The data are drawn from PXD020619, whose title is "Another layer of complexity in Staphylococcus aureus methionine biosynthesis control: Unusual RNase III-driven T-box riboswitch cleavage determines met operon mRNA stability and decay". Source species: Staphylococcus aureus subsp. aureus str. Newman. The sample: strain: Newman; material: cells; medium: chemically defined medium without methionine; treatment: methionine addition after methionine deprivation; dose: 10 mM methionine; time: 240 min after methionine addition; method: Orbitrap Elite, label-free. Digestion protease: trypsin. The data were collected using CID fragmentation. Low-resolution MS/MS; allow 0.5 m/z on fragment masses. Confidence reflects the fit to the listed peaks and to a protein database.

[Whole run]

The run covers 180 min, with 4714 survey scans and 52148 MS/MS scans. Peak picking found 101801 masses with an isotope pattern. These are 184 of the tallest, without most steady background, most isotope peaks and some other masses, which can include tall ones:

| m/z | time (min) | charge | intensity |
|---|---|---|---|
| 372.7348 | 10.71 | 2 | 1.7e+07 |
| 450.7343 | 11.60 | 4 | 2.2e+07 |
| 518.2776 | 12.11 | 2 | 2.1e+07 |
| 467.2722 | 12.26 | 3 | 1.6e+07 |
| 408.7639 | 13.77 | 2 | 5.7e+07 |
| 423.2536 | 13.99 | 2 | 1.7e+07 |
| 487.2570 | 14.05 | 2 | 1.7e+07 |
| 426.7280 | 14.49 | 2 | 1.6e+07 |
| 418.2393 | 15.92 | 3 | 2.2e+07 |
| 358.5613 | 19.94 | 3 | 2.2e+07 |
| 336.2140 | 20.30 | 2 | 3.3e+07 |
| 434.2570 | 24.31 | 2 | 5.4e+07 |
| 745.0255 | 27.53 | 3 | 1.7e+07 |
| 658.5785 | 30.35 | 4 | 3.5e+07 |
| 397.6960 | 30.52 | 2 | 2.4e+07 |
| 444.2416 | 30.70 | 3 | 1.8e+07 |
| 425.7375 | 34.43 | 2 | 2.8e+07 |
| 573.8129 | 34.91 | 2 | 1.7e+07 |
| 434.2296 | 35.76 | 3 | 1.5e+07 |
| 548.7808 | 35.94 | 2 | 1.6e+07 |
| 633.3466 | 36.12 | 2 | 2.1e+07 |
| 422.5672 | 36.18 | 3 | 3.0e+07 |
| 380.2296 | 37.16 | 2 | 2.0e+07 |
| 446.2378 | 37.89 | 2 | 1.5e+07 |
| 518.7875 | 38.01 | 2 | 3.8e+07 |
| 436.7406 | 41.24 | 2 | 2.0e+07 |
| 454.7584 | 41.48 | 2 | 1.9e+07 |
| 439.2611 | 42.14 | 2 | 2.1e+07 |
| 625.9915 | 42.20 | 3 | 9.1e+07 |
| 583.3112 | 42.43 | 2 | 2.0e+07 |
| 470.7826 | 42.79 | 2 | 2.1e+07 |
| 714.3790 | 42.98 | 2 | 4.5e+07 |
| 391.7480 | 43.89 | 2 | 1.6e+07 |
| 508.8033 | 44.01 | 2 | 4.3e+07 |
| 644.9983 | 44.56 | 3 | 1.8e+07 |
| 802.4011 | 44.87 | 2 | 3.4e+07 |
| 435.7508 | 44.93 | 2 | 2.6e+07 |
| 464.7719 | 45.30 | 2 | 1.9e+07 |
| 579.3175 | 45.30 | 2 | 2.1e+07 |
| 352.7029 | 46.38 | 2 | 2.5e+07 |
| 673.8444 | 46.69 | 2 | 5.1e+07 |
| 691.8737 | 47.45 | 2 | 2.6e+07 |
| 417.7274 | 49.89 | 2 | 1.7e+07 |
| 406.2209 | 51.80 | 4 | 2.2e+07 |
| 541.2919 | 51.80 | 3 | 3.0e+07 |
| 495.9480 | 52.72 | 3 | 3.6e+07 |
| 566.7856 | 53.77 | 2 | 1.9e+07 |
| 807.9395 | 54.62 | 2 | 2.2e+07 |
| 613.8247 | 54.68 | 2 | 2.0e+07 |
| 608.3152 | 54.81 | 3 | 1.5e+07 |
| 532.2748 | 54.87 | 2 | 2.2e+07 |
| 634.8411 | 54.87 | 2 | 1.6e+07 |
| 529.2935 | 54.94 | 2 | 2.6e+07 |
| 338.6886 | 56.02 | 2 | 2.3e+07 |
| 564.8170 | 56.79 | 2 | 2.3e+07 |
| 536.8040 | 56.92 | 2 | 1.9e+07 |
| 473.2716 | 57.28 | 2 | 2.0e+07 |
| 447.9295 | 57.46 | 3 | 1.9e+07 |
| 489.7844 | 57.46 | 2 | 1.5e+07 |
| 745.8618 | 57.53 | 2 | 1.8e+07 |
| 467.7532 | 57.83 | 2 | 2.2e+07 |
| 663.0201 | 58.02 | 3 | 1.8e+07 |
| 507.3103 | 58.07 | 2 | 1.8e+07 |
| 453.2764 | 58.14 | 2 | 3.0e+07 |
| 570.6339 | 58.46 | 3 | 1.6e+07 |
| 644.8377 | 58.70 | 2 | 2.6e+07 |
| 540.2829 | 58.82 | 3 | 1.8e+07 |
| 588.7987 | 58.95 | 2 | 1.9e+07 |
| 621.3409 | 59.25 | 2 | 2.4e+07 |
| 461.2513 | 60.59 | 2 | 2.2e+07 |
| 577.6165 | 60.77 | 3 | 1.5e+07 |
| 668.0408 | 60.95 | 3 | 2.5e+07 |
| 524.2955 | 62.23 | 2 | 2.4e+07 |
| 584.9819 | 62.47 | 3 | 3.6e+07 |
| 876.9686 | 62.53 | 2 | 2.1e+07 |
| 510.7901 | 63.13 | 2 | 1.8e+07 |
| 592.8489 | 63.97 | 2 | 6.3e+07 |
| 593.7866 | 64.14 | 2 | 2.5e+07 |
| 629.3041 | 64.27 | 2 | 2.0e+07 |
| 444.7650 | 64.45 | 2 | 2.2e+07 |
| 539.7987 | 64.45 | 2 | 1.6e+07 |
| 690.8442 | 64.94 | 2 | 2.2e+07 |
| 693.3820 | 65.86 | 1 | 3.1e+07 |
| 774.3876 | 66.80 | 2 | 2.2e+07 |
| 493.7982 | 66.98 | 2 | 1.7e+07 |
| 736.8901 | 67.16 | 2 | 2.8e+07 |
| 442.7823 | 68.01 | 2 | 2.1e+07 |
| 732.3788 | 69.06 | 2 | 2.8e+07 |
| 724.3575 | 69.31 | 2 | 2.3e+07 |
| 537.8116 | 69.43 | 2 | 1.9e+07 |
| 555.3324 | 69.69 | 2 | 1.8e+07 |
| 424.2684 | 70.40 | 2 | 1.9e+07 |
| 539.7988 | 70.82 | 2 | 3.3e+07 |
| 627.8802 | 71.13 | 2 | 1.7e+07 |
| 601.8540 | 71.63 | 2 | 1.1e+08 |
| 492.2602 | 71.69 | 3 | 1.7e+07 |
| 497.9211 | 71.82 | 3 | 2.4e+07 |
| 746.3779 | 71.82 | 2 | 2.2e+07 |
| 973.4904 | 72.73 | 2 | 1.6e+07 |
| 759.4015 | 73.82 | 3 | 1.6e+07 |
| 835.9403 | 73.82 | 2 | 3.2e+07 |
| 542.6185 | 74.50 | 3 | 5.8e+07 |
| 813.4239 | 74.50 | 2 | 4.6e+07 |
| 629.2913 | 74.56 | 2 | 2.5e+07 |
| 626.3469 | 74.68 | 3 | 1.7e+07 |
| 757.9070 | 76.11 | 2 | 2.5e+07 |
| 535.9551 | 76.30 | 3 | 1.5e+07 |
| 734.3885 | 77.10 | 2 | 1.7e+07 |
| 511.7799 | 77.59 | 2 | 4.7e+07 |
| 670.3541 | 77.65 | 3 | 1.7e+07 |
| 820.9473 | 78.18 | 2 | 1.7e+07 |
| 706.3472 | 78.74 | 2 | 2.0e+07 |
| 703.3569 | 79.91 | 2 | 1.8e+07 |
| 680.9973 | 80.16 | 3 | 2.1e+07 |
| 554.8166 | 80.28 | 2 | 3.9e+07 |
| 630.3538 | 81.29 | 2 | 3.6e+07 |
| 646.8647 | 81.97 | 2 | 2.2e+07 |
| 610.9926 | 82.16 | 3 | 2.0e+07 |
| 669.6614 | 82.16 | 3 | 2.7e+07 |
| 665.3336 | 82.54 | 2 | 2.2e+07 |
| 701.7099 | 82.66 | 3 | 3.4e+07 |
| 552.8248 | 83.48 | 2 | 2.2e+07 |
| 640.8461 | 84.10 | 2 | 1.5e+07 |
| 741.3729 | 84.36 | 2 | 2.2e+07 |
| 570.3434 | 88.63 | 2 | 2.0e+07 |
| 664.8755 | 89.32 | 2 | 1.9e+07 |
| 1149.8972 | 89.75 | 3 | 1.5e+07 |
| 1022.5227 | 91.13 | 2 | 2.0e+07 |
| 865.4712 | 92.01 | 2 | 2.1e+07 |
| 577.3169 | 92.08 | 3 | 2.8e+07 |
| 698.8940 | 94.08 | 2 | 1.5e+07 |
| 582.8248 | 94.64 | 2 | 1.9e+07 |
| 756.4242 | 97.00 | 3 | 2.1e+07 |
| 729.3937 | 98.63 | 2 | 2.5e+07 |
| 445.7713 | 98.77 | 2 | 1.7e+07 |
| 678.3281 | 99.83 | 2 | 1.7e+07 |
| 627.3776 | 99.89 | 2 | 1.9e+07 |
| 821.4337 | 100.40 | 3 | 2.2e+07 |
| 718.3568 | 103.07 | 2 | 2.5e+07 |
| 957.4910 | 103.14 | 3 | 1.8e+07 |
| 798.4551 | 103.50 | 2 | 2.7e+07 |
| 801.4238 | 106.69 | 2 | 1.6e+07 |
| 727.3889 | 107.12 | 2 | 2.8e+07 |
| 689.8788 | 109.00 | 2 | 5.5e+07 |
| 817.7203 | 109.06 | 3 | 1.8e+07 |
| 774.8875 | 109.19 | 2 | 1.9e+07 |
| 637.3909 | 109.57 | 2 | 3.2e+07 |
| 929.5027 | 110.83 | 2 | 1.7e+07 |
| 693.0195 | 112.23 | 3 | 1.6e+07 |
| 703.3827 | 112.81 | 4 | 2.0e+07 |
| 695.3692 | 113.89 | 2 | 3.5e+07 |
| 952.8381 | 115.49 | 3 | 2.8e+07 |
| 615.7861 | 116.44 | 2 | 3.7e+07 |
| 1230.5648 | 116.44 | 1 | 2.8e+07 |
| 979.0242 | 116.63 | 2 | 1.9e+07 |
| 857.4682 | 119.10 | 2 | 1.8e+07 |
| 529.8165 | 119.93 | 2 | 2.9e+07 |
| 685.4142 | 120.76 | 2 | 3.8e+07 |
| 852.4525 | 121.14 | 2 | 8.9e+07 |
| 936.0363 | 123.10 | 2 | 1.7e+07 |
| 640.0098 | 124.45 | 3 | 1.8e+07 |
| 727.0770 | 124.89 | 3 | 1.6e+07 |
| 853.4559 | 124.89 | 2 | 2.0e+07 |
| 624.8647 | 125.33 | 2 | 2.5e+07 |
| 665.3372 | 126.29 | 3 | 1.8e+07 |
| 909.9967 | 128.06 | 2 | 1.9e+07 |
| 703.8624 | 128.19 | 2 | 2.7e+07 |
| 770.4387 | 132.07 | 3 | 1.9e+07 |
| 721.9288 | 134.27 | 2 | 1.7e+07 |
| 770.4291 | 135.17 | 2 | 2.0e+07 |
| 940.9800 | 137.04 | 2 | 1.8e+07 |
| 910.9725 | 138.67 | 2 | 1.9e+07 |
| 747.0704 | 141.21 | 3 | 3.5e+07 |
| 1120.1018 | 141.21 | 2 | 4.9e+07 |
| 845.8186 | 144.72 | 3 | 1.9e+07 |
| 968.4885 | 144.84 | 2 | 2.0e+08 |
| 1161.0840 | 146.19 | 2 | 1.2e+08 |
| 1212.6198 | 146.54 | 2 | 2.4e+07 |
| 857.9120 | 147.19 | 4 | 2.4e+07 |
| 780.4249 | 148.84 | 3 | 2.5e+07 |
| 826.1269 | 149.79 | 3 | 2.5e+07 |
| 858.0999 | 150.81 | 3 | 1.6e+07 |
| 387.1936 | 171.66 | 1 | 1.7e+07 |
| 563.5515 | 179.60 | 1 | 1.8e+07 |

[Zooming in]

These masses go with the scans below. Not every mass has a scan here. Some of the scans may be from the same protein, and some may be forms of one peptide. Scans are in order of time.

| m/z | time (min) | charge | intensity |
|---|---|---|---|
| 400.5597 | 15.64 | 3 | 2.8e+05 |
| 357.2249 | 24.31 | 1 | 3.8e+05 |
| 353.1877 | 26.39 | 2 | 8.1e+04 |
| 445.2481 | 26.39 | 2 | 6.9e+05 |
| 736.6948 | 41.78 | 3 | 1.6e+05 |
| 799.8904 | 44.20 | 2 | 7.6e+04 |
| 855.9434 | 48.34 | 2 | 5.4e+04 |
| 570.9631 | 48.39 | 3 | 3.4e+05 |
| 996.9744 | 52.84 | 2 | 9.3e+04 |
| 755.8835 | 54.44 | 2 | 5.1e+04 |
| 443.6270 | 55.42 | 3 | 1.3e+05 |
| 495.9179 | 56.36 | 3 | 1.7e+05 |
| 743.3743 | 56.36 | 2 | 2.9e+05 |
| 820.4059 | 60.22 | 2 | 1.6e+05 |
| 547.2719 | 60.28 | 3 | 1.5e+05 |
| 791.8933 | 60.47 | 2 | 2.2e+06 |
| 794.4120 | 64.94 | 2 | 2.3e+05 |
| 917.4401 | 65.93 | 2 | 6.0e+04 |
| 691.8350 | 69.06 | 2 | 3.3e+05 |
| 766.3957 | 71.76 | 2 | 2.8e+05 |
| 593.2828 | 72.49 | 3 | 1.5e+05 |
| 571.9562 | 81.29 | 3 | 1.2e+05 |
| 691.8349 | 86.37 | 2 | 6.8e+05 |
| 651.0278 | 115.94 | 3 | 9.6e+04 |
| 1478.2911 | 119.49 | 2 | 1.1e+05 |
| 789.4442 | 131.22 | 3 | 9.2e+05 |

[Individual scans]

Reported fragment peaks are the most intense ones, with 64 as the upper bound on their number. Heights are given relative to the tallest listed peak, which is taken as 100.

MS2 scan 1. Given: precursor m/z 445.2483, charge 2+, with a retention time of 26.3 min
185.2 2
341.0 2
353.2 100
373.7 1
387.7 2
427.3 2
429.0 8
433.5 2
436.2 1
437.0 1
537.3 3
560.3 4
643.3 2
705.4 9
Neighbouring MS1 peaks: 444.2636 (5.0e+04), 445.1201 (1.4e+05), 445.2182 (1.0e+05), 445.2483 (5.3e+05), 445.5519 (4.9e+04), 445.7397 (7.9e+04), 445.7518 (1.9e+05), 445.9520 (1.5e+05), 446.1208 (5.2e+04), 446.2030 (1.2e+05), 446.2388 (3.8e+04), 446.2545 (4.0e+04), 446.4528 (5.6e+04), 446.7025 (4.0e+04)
Assignment: ALPAGYAAR (0.90)
Source protein: Phosphoribosylformylglycinamidine cyclo-ligase (purM, A6QFS9)
Fragment annotation: 353.2 = b4 | 537.3 = y5 | 705.4 = y7

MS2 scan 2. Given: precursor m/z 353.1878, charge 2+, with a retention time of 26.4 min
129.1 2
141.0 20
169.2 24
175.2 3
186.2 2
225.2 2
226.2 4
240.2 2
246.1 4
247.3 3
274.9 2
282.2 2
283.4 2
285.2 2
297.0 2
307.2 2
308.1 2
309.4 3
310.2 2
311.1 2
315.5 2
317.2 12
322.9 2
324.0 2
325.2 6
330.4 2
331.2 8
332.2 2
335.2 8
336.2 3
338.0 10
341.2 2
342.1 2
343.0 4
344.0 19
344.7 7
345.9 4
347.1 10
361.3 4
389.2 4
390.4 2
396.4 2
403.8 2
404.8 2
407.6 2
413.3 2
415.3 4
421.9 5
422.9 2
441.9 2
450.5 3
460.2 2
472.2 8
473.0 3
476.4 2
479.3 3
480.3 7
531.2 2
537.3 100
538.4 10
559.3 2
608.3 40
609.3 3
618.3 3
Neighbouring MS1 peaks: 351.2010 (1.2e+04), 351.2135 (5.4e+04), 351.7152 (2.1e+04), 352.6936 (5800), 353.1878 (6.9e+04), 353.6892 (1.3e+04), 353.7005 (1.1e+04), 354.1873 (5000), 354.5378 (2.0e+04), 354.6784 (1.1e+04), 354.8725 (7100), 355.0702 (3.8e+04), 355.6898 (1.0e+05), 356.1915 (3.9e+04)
Assignment: PAGYAAR (0.99)
Source protein: Phosphoribosylformylglycinamidine cyclo-ligase (purM, A6QFS9)
Fragment annotation: 141.0 = a2 | 169.2 = b2 | 175.2 = y1 | 226.2 = b3 | 246.1 = y2 | 317.2 = y3 | 344.0 = parent-H2O(2+) | 389.2 = b4 | 480.3 = y4 | 531.2 = b6 | 537.3 = y5 | 538.4 = y5 13C | 608.3 = y6 | 609.3 = y6 13C

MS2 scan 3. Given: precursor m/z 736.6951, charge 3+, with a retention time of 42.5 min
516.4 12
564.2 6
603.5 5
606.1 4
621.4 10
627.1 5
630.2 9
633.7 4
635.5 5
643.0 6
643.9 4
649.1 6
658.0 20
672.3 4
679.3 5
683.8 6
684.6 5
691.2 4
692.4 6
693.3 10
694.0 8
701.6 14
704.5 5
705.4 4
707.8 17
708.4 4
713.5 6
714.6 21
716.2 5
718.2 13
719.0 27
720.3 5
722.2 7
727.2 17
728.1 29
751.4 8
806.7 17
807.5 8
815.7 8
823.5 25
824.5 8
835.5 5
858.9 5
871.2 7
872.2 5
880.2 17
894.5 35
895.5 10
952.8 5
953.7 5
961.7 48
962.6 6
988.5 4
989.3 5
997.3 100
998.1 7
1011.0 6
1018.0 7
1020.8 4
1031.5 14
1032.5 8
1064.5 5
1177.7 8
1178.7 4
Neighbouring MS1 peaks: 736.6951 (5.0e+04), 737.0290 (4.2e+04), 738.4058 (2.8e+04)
Assignment: SKAYEQSGVNIHAGYEAVER (0.99)
Source protein: Phosphoribosylformylglycinamidine cyclo-ligase (purM, A6QFS9)
Fragment annotation: 516.4 = y9(2+) | 603.5 = y5 | 630.2 = y11(2+) | 658.0 = b12(2+) | 693.3 = b13(2+) | 707.8 = y13(2+) or y19(3+) | 751.4 = y14(2+) | 815.7 = y15(2+) | 823.5 = y7 | 824.5 = y7 13C | 880.2 = y16(2+) | 894.5 = y8 | 895.5 = y8 13C | 961.7 = y17(2+) | 997.3 = y18(2+) | 1031.5 = y9 | 1032.5 = y9 13C | 1064.5 = b10 | 1177.7 = b11 | 1178.7 = b11 13C

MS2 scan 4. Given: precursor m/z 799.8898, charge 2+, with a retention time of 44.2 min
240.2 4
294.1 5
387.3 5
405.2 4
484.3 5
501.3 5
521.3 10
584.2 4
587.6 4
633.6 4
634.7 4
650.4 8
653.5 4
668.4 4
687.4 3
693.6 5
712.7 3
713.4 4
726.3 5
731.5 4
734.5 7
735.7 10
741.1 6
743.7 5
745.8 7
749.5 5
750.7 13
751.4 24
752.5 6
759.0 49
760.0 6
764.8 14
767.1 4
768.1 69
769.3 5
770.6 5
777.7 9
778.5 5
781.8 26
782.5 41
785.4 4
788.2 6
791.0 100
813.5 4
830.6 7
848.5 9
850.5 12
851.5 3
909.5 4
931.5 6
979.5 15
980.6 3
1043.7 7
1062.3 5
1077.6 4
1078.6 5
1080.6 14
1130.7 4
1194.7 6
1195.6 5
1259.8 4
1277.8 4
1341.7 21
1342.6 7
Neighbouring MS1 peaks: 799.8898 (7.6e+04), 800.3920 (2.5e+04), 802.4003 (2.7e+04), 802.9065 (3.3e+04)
Assignment: EKFNTEVTENLM(ox)K (0.99)
Source protein: Large ribosomal subunit protein uL5 (rplE, A6QJ80)
Fragment annotation: 240.2 = b2-H2O | 294.1 = y2 | 387.3 = b3-H2O | 405.2 = b3 | 501.3 = b4-H2O | 521.3 = y4 | 650.4 = y5 | 731.5 = b6-H2O | 734.5 = y6-NH3 | 735.7 = y12(2+) | 749.5 = b6 | 751.4 = y6 | 752.5 = y6 13C | 791.0 = parent-H2O(2+) | 830.6 = b7-H2O | 848.5 = b7 | 850.5 = y7 | 851.5 = y7 13C | 931.5 = b8-H2O | 979.5 = y8 | 980.6 = y8 13C | 1078.6 = b9 | 1080.6 = y9 | 1194.7 = y10 | 1195.6 = y10 13C | 1341.7 = y11 | 1342.6 = y11 13C

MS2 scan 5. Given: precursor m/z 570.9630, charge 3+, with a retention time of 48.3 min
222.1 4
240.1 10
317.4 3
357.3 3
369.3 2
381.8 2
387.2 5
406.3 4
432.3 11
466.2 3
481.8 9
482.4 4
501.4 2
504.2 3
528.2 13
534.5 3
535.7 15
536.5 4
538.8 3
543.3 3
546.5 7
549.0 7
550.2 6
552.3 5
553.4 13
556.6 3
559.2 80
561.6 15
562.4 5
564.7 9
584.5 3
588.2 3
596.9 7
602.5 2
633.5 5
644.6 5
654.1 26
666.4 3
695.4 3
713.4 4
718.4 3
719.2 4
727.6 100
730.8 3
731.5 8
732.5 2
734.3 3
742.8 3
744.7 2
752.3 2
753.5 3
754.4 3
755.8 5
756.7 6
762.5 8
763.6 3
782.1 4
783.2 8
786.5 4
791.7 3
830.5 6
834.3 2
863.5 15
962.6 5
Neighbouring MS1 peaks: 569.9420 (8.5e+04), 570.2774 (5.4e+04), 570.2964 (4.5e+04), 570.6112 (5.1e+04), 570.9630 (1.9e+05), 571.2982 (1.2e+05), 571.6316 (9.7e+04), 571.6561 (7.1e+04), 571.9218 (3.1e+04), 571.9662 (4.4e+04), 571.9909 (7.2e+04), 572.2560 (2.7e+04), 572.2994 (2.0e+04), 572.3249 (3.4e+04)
Relative to scan 4, this peptide measures about 112.10 Da heavier. Shifted by that mass: scan 4's y2 to 406.3 (y3 here), y4 to 633.5 (y5 here), y5 to 762.5 (y6 here), y6 to 863.5 (y7 here), y7 to 962.6 (y8 here).
Assignment: EKFNTEVTENLMKK (0.99)
Source protein: Large ribosomal subunit protein uL5 (rplE, A6QJ80)
Fragment annotation: 240.1 = b2-H2O | 387.2 = b3-H2O | 406.3 = y3 | 432.3 = y7(2+) | 481.8 = y8(2+) | 528.2 = y13(3+) | 546.5 = y9(2+) | 633.5 = y5 | 654.1 = y11(2+) | 727.6 = y12(2+) | 762.5 = y6 | 763.6 = y6 13C | 783.2 = b13(2+) or y13-NH3(2+) | 863.5 = y7 | 962.6 = y8

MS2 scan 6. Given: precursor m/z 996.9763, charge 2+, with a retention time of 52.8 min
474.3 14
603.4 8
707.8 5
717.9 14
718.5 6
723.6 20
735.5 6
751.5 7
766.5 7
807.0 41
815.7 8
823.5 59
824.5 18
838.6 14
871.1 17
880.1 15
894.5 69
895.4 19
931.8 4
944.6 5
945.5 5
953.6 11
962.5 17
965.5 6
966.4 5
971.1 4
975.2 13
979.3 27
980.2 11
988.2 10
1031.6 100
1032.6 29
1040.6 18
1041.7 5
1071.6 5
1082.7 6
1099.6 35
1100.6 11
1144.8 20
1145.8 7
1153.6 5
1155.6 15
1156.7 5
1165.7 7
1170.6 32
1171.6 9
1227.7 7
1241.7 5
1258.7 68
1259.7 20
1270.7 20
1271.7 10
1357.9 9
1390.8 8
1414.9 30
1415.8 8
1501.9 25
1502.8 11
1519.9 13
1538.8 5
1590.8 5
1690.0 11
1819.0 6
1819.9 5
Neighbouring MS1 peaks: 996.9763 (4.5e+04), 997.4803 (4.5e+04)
Relative to scan 3, this peptide measures about 215.13 Da lighter. The peaks in common include that scan's y5, y7, y8, y9, y15(2+) and y16(2+). Moved by the same mass: scan 3's b11 to 962.5 (b9 here).
Assignment: AYEQSGVNIHAGYEAVER (0.99)
Source protein: Phosphoribosylformylglycinamidine cyclo-ligase (purM, A6QFS9)
Fragment annotation: 474.3 = y4 or b4-H2O | 603.4 = y5 | 718.5 = b7-NH3 | 735.5 = b7 | 766.5 = y6 | 815.7 = y15(2+) | 823.5 = y7 | 824.5 = y7 13C | 871.1 = y16-H2O(2+) | 880.1 = y16(2+) | 894.5 = y8 | 895.4 = y8 13C | 944.6 = b9-H2O | 962.5 = b9 | 988.2 = parent-H2O(2+) | 1031.6 = y9 | 1032.6 = y9 13C | 1071.6 = a10 | 1082.7 = b10-NH3 | 1099.6 = b10 | 1100.6 = b10 13C | 1144.8 = y10 | 1145.8 = y10 13C | 1153.6 = b11-NH3 | 1170.6 = b11 | 1171.6 = b11 13C | 1227.7 = b12 | 1241.7 = y11-NH3 | 1258.7 = y11 | 1259.7 = y11 13C | 1357.9 = y12 | 1390.8 = b13 | 1414.9 = y13 | 1415.8 = y13 13C | 1501.9 = y14 | 1502.8 = y14 13C | 1519.9 = b14 | 1590.8 = b15 | 1690.0 = b16 | 1819.0 = b17 | 1819.9 = b17 13C

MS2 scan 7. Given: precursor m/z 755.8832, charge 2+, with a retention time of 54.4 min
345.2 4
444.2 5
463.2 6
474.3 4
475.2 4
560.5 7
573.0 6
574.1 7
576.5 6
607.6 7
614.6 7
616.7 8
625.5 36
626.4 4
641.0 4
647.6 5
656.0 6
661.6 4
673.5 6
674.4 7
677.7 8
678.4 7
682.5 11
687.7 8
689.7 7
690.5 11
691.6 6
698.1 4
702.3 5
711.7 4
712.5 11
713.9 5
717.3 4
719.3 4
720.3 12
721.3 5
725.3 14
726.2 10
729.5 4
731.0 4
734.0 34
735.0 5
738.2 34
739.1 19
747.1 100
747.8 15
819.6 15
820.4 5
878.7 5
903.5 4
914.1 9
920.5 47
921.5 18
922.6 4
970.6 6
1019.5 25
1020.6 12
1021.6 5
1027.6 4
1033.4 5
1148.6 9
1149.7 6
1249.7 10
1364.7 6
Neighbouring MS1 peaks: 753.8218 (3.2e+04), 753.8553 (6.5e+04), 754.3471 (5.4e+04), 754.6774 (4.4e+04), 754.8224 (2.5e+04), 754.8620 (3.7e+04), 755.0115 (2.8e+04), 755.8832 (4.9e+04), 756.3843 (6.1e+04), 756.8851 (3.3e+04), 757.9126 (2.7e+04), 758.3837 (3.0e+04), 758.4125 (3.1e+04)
Assignment: FNTEVTENLMK(cam)K (0.40); FNTEVTENLM(cam)KK (0.35)
Localization is not certain.
Source protein: Large ribosomal subunit protein uL5 (rplE, A6QJ80), if the peptide is right
Fragment annotation for the leading candidate: 345.2 = b3-H2O | 463.2 = y3 | 474.3 = b4-H2O | 475.2 = b4-NH3 | 576.5 = y4 | 625.5 = y10(2+) | 674.4 = b6-H2O | 682.5 = y11(2+) | 690.5 = y5 | 691.6 = y5 13C | 747.1 = parent-H2O(2+) | 747.8 = parent-NH3(2+) | 819.6 = y6 | 820.4 = y6 13C | 903.5 = y7-NH3 | 920.5 = y7 | 921.5 = y7 13C | 1019.5 = y8 | 1020.6 = y8 13C | 1148.6 = y9 | 1149.7 = y9 13C | 1249.7 = y10 | 1364.7 = b11

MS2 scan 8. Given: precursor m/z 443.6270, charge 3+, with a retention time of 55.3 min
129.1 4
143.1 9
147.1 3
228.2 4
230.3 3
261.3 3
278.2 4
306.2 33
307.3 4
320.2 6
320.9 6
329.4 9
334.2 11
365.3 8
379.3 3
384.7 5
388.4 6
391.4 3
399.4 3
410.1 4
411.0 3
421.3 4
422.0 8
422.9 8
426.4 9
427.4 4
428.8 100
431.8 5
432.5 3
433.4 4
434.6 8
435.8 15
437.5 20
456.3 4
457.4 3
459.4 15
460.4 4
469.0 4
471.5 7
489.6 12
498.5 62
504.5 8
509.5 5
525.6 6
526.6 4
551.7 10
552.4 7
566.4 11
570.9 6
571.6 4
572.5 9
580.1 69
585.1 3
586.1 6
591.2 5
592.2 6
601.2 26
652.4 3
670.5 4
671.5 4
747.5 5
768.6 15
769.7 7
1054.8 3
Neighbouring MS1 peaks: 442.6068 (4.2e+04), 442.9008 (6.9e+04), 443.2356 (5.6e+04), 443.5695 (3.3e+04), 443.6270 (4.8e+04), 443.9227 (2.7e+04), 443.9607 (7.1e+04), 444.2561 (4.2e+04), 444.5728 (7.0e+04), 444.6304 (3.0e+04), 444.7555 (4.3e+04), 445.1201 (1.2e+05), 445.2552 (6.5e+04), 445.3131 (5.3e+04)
Assignment: (cam)-LYVKPVLALKK (0.80)
Source protein: Phosphoribosylformylglycinamidine cyclo-ligase (purM, A6QFS9), if the peptide is right
Fragment annotation: 143.1 = a1 | 147.1 = y1 | 306.2 = a2 | 334.2 = b2 | 379.3 = b6(2+) | 384.7 = y7(2+) | 388.4 = y3 | 433.4 = b3 | 435.8 = b7(2+) | 459.4 = y4 | 460.4 = y4 13C | 471.5 = b8(2+) | 498.5 = y9(2+) | 572.5 = y5 | 580.1 = y10(2+) | 671.5 = y6 | 768.6 = y7 | 769.7 = y7 13C | 1054.8 = b9

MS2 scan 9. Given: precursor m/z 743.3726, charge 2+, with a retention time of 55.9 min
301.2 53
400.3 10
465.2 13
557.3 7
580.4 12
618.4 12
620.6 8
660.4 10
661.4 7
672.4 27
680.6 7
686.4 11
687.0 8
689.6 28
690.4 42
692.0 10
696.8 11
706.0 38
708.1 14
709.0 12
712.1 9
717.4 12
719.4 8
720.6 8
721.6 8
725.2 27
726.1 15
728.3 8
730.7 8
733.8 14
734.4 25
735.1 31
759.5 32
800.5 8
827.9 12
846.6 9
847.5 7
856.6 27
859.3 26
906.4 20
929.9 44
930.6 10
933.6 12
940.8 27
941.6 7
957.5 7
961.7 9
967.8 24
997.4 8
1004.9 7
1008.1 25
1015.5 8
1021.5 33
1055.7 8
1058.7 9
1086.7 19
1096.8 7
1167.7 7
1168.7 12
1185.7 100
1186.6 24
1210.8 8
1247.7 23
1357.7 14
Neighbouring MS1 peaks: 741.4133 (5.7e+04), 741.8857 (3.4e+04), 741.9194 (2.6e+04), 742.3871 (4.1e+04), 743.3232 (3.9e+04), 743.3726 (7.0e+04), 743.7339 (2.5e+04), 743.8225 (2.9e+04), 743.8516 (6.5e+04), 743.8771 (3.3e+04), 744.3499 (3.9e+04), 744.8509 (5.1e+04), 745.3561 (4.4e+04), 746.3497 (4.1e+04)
Assignment: no confident match

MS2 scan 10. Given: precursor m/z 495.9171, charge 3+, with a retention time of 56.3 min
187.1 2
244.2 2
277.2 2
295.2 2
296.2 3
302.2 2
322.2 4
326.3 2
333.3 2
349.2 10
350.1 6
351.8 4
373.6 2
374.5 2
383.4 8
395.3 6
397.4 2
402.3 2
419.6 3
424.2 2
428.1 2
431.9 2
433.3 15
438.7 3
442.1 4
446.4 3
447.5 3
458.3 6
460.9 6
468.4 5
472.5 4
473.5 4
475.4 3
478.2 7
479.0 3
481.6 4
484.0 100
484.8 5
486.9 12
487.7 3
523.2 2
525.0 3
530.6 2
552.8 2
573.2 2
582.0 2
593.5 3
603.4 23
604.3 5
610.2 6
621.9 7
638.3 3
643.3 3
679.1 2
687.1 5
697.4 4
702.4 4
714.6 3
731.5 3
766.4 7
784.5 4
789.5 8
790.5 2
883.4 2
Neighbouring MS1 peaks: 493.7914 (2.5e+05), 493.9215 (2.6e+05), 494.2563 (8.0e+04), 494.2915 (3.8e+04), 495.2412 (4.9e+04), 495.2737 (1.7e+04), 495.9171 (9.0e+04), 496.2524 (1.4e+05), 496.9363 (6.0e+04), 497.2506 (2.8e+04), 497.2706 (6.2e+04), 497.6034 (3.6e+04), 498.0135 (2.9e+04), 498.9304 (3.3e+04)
Assignment: (cam)-KFNYSSVMEVPK (0.45); K(cam)FNYSSVMEVPK (0.25)
Localization is not certain.
Source protein: Large ribosomal subunit protein uL5 (rplE, A6QJ80), if the peptide is right
Fragment annotation for the leading candidate: 244.2 = y2 | 349.2 = b5(2+) | 351.8 = y6(2+) | 395.3 = y7(2+) | 433.3 = b7-H2O(2+) | 472.5 = y4 | 603.4 = y5 | 604.3 = y5 13C | 610.2 = b4 | 697.4 = b5 | 702.4 = y6 | 784.5 = b6 | 789.5 = y7 | 790.5 = y7 13C | 883.4 = b7

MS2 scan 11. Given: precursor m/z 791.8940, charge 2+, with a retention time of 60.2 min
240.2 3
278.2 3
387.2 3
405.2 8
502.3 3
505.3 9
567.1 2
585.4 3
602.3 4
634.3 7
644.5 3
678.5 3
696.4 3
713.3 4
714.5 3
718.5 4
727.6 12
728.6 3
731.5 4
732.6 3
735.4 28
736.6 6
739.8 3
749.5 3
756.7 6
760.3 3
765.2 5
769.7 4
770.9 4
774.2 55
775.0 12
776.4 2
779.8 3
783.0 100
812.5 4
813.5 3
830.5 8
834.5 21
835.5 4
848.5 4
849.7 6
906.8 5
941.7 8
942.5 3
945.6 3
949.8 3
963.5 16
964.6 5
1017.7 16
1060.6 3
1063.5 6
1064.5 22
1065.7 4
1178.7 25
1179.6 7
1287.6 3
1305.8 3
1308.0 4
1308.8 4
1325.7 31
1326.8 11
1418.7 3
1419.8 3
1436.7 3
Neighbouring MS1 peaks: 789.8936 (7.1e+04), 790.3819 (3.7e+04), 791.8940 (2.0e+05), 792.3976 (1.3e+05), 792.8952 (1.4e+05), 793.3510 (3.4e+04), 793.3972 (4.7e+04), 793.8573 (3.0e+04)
Against scan 4, the neutral mass is about 15.99 Da lighter. Shared peaks include that scan's b3, b6 and b7. Shifted by that mass: scan 4's y2 to 278.2, y4 to 505.3, y5 to 634.3, y6 to 735.4, y7 to 834.5.
Assignment: EKFNTEVTENLMK (0.99)
Source protein: Large ribosomal subunit protein uL5 (rplE, A6QJ80)
Fragment annotation: 240.2 = b2-H2O | 278.2 = y2 | 387.2 = b3-H2O | 405.2 = b3 | 502.3 = b4-NH3 | 505.3 = y4 | 602.3 = b5-H2O | 634.3 = y5 | 727.6 = y12(2+) | 731.5 = b6-H2O | 735.4 = y6 | 736.6 = y6 13C | 749.5 = b6 | 783.0 = parent-H2O(2+) | 830.5 = b7-H2O | 834.5 = y7 | 835.5 = y7 13C | 848.5 = b7 | 945.6 = y8-H2O | 963.5 = y8 | 964.6 = y8 13C | 1060.6 = b9-H2O | 1064.5 = y9 | 1065.7 = y9 13C | 1178.7 = y10 | 1179.6 = y10 13C | 1287.6 = b11-H2O | 1305.8 = b11 | 1325.7 = y11 | 1326.8 = y11 13C | 1418.7 = b12-H2O

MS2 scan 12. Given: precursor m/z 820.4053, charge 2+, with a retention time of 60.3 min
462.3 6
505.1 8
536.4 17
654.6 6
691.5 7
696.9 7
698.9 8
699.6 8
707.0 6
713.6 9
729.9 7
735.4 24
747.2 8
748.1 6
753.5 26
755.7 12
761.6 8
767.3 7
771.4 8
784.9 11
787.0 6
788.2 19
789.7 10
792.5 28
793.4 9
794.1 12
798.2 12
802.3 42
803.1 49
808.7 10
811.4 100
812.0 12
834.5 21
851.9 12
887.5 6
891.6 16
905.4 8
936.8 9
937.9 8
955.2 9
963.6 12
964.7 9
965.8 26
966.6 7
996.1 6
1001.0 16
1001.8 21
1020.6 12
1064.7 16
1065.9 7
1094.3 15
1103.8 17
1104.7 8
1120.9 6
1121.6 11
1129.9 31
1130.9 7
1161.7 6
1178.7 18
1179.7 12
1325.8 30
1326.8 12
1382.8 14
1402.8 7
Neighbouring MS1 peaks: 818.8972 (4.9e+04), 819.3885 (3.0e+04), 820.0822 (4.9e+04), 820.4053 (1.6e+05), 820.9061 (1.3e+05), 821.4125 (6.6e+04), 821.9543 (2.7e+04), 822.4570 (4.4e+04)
Assignment: no confident match

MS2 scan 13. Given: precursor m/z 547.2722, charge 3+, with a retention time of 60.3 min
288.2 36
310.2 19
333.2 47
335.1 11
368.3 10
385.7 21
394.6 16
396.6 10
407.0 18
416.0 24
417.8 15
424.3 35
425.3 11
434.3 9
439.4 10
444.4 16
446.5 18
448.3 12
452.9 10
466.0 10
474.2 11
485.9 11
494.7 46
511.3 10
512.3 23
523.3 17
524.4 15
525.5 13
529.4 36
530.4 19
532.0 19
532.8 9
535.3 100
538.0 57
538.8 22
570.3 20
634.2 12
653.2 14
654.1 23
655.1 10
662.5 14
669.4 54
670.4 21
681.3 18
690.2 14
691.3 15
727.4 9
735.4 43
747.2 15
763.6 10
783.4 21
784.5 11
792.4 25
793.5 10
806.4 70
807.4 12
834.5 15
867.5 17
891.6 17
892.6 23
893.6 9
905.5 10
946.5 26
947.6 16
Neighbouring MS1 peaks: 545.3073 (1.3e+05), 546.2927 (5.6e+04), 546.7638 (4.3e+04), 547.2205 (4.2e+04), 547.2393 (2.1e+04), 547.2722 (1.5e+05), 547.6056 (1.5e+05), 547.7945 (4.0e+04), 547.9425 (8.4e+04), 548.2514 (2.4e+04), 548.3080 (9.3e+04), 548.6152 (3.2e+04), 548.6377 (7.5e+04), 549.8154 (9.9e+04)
Assignment: (cam)-EKFNTEVTENLMK (0.30); E(cam)KFNTEVTENLMK (0.05)
Localization is not certain.
Source protein: Large ribosomal subunit protein uL5 (rplE, A6QJ80), if the peptide is right
Fragment annotation for the leading candidate: 368.3 = y6(2+) | 417.8 = y7(2+) | 434.3 = a3 | 494.7 = b8-H2O(2+) | 634.2 = y5 | 727.4 = y12(2+) | 735.4 = y6 | 806.4 = b6 | 807.4 = b6 13C | 834.5 = y7 | 905.5 = b7

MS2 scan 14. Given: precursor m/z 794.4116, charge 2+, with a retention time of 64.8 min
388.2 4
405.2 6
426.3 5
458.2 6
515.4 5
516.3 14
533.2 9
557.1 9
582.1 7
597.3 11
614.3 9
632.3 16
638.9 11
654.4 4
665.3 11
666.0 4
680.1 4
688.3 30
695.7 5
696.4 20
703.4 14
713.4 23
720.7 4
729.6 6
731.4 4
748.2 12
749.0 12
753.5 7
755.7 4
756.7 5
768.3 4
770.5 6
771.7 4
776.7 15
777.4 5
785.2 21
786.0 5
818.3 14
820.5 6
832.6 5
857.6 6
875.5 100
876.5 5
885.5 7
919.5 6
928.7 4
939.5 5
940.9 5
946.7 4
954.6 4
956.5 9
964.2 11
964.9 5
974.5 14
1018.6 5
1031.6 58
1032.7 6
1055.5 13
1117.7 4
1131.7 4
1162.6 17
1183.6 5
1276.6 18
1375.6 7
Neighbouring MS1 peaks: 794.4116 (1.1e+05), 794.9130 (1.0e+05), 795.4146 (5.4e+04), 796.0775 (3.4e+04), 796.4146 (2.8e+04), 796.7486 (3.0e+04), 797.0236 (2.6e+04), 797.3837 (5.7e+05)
Assignment: not identified

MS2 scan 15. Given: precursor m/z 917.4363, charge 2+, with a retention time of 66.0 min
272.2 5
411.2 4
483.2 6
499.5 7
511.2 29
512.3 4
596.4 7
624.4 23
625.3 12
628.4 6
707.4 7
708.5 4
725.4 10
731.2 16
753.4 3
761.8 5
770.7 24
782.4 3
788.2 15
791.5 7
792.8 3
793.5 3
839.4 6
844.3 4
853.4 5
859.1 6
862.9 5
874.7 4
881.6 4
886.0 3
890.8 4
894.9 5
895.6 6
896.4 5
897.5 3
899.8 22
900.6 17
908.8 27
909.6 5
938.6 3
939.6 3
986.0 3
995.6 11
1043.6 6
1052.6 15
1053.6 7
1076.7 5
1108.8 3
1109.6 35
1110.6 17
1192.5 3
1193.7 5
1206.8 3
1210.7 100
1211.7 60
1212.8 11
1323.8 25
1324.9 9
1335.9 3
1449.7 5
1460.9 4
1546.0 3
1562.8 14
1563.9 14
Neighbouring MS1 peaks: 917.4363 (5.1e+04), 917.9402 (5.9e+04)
Assignment: (cam)-AMNHITGGGFYENIPR (0.65)
Source protein: Phosphoribosylformylglycinamidine cyclo-ligase (purM, A6QFS9), if the peptide is right
Fragment annotation: 272.2 = y2 | 499.5 = y4 | 511.2 = b4 | 512.3 = b4 13C | 596.4 = a5 | 624.4 = b5 | 625.3 = b5 13C | 628.4 = y5 | 707.4 = b6-H2O | 725.4 = b6 | 731.2 = y13(2+) | 782.4 = b7 | 788.2 = y14(2+) | 791.5 = y6 | 839.4 = b8 | 896.4 = b9 | 897.5 = b9 13C | 908.8 = parent-H2O(2+) | 938.6 = y7 | 995.6 = y8 | 1043.6 = b10 | 1052.6 = y9 | 1053.6 = y9 13C | 1109.6 = y10 | 1110.6 = y10 13C | 1193.7 = y11-NH3 | 1206.8 = b11 | 1210.7 = y11 | 1211.7 = y11 13C | 1323.8 = y12 | 1324.9 = y12 13C | 1449.7 = b13 | 1460.9 = y13 | 1562.8 = b14 | 1563.9 = b14 13C

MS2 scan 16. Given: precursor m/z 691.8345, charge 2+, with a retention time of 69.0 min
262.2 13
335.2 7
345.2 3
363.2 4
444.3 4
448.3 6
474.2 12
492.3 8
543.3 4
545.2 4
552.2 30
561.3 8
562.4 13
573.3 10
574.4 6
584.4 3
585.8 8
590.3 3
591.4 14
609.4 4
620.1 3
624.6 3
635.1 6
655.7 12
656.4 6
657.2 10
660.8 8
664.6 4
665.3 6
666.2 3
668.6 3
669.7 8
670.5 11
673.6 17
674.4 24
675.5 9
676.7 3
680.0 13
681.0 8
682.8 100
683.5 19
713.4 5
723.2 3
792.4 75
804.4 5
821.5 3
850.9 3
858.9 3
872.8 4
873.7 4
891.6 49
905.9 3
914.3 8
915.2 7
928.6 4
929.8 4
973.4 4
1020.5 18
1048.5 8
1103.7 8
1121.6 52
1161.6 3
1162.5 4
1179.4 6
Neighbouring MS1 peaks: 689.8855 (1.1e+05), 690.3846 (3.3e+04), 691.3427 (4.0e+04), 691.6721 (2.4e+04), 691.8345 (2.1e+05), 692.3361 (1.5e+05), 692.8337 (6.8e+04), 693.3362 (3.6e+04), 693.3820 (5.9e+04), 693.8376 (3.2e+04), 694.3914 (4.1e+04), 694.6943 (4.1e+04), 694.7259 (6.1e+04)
Assignment: FNTEVTENLMK(cam) (0.70); FNTEVTENLM(cam)K (0.05)
Localization is not certain.
Source protein: Large ribosomal subunit protein uL5 (rplE, A6QJ80), if the peptide is right
Fragment annotation for the leading candidate: 262.2 = b2 | 345.2 = b3-H2O | 363.2 = b3 | 448.3 = y3 | 474.2 = b4-H2O | 492.3 = b4 | 561.3 = y9(2+) | 562.4 = y4 | 573.3 = b5-H2O | 591.4 = b5 | 674.4 = b6-H2O or y5-NH3 | 682.8 = parent-H2O(2+) | 792.4 = y6 | 804.4 = b7-NH3 | 821.5 = b7 | 891.6 = y7 | 1020.5 = y8 | 1048.5 = b9 | 1103.7 = y9-H2O | 1121.6 = y9 | 1161.6 = b10-H2O | 1162.5 = b10-NH3

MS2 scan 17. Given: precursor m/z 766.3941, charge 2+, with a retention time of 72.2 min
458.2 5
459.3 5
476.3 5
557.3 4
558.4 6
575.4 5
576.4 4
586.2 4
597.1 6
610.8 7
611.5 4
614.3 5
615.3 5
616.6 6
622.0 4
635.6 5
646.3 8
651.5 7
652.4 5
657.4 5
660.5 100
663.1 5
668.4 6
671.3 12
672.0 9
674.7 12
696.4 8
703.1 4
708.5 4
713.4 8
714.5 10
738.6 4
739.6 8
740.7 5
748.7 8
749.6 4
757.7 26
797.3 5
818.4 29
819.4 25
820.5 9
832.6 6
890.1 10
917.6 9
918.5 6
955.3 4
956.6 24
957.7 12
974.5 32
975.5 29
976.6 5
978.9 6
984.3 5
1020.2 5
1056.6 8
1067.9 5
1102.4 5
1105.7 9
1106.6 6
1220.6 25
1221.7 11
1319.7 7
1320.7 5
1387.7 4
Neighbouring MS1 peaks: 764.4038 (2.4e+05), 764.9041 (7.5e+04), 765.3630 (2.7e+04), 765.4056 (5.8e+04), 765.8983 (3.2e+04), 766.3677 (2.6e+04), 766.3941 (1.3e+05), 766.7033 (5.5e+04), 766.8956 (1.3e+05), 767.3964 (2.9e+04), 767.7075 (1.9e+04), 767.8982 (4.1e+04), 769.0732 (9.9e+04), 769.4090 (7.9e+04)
Assignment: IVVN(deam)MGVGDAVQNSK (0.90)
Source protein: Large ribosomal subunit protein uL5 (rplE, A6QJ80)
Fragment annotation: 458.2 = y4-H2O | 476.3 = y4 | 557.3 = y5-H2O | 575.4 = y5 | 610.8 = y12(2+) | 646.3 = y6 | 660.5 = y13(2+) | 696.4 = b7-H2O | 714.5 = b7 | 757.7 = parent-H2O(2+) | 818.4 = y8 | 917.6 = y9 | 918.5 = y9 13C | 956.6 = y10-H2O | 957.7 = y10-H2O 13C | 974.5 = y10 | 1056.6 = b11 | 1105.7 = y11 | 1106.6 = y11 13C | 1220.6 = y12 | 1221.7 = y12 13C | 1319.7 = y13 | 1320.7 = y13 13C

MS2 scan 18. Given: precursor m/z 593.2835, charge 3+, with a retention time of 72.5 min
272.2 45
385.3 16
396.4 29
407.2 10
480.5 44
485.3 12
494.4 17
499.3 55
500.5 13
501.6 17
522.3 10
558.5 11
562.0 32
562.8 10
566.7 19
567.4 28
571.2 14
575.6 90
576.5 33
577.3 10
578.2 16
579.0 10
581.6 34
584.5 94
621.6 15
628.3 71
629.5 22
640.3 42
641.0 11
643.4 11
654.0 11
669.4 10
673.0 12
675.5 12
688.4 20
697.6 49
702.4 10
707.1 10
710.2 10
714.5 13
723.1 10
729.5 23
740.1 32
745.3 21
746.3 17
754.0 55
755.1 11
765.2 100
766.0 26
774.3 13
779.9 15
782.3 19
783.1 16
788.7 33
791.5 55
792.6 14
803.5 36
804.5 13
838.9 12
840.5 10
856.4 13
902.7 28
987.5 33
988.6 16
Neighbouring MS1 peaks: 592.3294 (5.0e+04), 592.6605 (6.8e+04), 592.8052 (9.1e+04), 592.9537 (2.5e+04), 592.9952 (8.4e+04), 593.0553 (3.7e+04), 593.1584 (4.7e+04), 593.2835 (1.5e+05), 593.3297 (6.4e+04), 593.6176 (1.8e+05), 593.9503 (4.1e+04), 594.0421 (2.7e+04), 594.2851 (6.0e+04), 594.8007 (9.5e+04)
Assignment: AMN(deam)HITGGGFYENIPR (0.70)
Source protein: Phosphoribosylformylglycinamidine cyclo-ligase (purM, A6QFS9), if the peptide is right
Fragment annotation: 272.2 = y2 | 385.3 = y3 | 396.4 = y6(2+) | 494.4 = b10(2+) | 499.3 = y4 | 500.5 = y4 13C | 575.6 = b11(2+) | 628.3 = y5 | 629.5 = y5 13C | 640.3 = b12(2+) | 669.4 = b6 | 697.6 = b13(2+) | 754.0 = b14(2+) | 788.7 = y14(2+) | 791.5 = y6 | 792.6 = y6 13C | 987.5 = b10 | 988.6 = b10 13C

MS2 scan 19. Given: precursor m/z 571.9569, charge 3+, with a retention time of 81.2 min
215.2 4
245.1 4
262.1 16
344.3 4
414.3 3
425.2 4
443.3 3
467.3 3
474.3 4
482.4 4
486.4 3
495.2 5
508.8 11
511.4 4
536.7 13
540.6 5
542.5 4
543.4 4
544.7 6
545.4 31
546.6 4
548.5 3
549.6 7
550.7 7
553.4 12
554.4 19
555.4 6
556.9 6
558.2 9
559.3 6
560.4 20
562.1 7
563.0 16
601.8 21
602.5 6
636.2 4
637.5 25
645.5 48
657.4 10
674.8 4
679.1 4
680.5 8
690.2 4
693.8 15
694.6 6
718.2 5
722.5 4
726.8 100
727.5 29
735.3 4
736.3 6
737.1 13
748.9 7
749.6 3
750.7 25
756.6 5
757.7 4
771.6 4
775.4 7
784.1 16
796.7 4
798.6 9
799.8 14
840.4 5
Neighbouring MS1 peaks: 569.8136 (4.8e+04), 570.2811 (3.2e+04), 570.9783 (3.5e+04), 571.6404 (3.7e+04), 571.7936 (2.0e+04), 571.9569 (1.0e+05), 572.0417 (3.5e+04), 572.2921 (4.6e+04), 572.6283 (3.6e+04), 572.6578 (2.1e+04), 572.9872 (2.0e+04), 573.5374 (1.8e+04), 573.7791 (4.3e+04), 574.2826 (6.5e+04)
Assignment: FNYSSVMEVPKID(cam)K (0.55); FNYSSVMEVPKIDK(cam) (0.10)
Localization is not certain.
Source protein: Large ribosomal subunit protein uL5 (rplE, A6QJ80), if the peptide is right
Fragment annotation for the leading candidate: 262.1 = b2 | 414.3 = y3-H2O | 425.2 = b3 | 443.3 = y7(2+) | 508.8 = y8(2+) | 558.2 = y9(2+) | 560.4 = y4 | 601.8 = y10(2+) | 645.5 = y11(2+) | 657.4 = y5 | 726.8 = y12(2+) | 784.1 = y13(2+)

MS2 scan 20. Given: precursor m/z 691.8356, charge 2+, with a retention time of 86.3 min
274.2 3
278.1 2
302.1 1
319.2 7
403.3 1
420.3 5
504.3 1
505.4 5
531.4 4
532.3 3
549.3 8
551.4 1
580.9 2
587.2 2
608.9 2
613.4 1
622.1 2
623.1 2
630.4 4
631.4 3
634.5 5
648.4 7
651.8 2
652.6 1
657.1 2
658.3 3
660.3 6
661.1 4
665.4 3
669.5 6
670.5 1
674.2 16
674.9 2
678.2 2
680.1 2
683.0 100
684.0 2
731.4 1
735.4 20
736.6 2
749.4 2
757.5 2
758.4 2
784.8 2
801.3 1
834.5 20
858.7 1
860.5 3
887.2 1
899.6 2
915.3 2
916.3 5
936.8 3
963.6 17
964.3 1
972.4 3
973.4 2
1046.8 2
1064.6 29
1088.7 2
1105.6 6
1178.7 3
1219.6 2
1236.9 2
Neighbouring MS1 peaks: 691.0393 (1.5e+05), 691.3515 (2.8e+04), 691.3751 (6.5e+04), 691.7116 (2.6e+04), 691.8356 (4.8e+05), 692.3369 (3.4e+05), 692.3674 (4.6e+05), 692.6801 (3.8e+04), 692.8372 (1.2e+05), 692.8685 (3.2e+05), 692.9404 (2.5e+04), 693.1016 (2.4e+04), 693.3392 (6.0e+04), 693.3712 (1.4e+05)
Against scan 11, the neutral mass is about 200.12 Da lighter. Shared peaks include scan 11's y4, y5, y6, y7, y8, y9 and y10. Shifted by that mass: scan 11's b6 to 549.3 (b4 here), b7 to 648.4 (b5 here), b11 to 1105.6 (b9 here).
Assignment: (cam)-FNTEVTENLMK (0.75)
Source protein: Large ribosomal subunit protein uL5 (rplE, A6QJ80), if the peptide is right
Fragment annotation: 319.2 = b2 | 420.3 = b3 | 505.4 = y4 | 531.4 = b4-H2O | 549.3 = b4 | 630.4 = b5-H2O | 634.5 = y5 | 648.4 = b5 | 683.0 = parent-H2O(2+) | 735.4 = y6 | 736.6 = y6 13C | 749.4 = b6 | 834.5 = y7 | 860.5 = b7-H2O | 963.6 = y8 | 1064.6 = y9 | 1105.6 = b9 | 1178.7 = y10

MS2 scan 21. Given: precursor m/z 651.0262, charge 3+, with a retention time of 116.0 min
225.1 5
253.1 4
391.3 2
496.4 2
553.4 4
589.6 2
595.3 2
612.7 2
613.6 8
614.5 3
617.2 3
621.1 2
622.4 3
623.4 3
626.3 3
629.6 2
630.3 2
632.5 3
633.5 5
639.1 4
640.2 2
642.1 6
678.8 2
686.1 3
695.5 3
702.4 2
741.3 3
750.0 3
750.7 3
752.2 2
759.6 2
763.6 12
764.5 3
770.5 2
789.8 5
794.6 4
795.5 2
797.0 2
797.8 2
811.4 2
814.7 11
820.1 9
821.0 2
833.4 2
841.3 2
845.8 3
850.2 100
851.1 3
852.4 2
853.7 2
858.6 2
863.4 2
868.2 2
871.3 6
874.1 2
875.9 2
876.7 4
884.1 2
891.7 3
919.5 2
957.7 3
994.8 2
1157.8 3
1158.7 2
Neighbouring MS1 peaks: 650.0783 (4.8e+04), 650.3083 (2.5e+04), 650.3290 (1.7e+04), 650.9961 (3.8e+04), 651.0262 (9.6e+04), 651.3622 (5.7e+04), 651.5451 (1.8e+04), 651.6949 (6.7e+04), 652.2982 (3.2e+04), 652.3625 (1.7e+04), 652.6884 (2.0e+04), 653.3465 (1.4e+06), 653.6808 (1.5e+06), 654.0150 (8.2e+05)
Assignment: (+26)-ILAEQNVEAYQIGHIVK (0.65)
Source protein: Phosphoribosylformylglycinamidine cyclo-ligase (purM, A6QFS9), if the peptide is right
Fragment annotation: 496.4 = y4 | 553.4 = y5 | 686.1 = y12(2+) | 695.5 = b6 | 750.0 = y13(2+) | 797.0 = b14(2+) | 814.7 = y14(2+) | 850.2 = y15(2+) | 853.7 = b15(2+) | 957.7 = y8

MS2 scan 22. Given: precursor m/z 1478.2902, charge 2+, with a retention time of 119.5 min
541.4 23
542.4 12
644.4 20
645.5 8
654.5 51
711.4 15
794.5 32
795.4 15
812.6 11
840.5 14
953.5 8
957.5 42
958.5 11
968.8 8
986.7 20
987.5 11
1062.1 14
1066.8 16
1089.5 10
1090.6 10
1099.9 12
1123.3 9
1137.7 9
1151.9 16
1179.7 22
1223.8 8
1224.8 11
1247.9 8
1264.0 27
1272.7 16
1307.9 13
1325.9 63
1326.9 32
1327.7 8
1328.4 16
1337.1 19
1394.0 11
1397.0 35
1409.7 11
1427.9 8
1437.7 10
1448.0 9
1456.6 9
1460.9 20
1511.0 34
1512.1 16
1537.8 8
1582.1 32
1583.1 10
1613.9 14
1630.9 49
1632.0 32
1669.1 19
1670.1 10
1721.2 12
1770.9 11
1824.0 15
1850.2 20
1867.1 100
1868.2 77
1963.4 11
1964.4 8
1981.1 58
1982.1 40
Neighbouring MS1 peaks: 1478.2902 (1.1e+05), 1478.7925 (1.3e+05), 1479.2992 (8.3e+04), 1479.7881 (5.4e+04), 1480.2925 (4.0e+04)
Assignment: none found

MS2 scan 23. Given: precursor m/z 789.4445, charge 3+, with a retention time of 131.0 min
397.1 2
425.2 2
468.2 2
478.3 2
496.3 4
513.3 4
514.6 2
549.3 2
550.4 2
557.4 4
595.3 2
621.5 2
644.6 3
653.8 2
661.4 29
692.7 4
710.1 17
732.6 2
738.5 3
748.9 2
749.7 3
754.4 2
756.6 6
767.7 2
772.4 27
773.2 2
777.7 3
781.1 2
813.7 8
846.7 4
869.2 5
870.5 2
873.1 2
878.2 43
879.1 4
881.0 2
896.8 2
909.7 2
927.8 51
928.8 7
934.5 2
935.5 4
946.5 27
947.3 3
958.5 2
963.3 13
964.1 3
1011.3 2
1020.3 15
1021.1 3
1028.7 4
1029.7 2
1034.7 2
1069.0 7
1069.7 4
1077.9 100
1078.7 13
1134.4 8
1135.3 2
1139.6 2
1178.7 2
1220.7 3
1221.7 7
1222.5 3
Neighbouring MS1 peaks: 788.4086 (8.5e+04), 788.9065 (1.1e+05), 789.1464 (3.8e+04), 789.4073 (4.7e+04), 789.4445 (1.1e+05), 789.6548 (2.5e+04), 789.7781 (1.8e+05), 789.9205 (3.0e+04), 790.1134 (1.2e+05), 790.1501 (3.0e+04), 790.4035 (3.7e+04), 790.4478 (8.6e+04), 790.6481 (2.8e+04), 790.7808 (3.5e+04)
Assignment: VLDNAVEELELITGQK(cam)PLVTK (0.60); VLDNAVEELE(cam)LITGQKPLVTK (0.05)
Localization is not certain.
Source protein: Large ribosomal subunit protein uL5 (rplE, A6QJ80), if the peptide is right
Fragment annotation for the leading candidate: 425.2 = b4-NH3 | 496.3 = b5-NH3 | 513.3 = b5 | 557.4 = y5 | 692.7 = y12(2+) | 813.7 = y14(2+) | 878.2 = y15(2+) | 927.8 = y16(2+) or y8 | 963.3 = y17(2+) | 1020.3 = y18(2+) | 1028.7 = y9 | 1029.7 = y9 13C | 1077.9 = y19(2+) | 1134.4 = y20(2+)

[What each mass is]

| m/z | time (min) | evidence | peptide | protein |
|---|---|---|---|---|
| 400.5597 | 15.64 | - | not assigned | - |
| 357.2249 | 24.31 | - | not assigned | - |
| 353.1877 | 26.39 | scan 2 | PAGYAAR | purM |
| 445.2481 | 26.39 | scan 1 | ALPAGYAAR | purM |
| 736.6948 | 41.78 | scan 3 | SKAYEQSGVNIHAGYEAVER | purM |
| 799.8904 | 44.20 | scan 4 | EKFNTEVTENLM(ox)K | rplE |
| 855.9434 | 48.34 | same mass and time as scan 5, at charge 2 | EKFNTEVTENLMKK | rplE |
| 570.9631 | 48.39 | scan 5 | EKFNTEVTENLMKK | rplE |
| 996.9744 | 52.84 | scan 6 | AYEQSGVNIHAGYEAVER | purM |
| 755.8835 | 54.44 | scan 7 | FNTEVTENLMK(cam)K (only a guess) | rplE, if the peptide is right |
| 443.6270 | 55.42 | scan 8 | (cam)-LYVKPVLALKK (uncertain) | purM, if the peptide is right |
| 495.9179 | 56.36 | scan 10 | (cam)-KFNYSSVMEVPK (only a guess) | rplE, if the peptide is right |
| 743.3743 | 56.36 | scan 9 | not assigned | - |
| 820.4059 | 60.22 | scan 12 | not assigned | - |
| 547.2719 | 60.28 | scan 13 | (cam)-EKFNTEVTENLMK (only a guess) | rplE, if the peptide is right |
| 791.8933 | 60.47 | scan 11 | EKFNTEVTENLMK | rplE |
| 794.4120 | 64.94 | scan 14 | not assigned | - |
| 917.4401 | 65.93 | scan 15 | (cam)-AMNHITGGGFYENIPR (uncertain) | purM, if the peptide is right |
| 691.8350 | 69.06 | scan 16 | FNTEVTENLMK(cam) (uncertain) | rplE, if the peptide is right |
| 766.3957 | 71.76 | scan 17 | IVVN(deam)MGVGDAVQNSK | rplE |
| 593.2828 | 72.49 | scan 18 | AMN(deam)HITGGGFYENIPR (uncertain) | purM, if the peptide is right |
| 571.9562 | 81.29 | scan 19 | FNYSSVMEVPKID(cam)K (uncertain) | rplE, if the peptide is right |
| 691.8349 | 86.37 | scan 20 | (cam)-FNTEVTENLMK (uncertain) | rplE, if the peptide is right |
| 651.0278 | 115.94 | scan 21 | (+26)-ILAEQNVEAYQIGHIVK (uncertain) | purM, if the peptide is right |
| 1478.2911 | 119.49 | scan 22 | not assigned | - |
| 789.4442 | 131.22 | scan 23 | VLDNAVEELELITGQK(cam)PLVTK (uncertain) | rplE, if the peptide is right |

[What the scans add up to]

- Scans 1, 2, 3 and 6: 4 peptides of Phosphoribosylformylglycinamidine cyclo-ligase (purM, A6QFS9). These scans cover residues 2-21 and 256-264 of its 342 residues. Scans 8, 15, 18 and 21 may belong here too.
- Scans 4, 5, 11 and 17: 3 peptides of Large ribosomal subunit protein uL5 (rplE, A6QJ80). These scans cover residues 6-19 and 34-48 of its 179 residues. Scans 7, 10, 13, 16, 19, 20 and 23 may belong here too.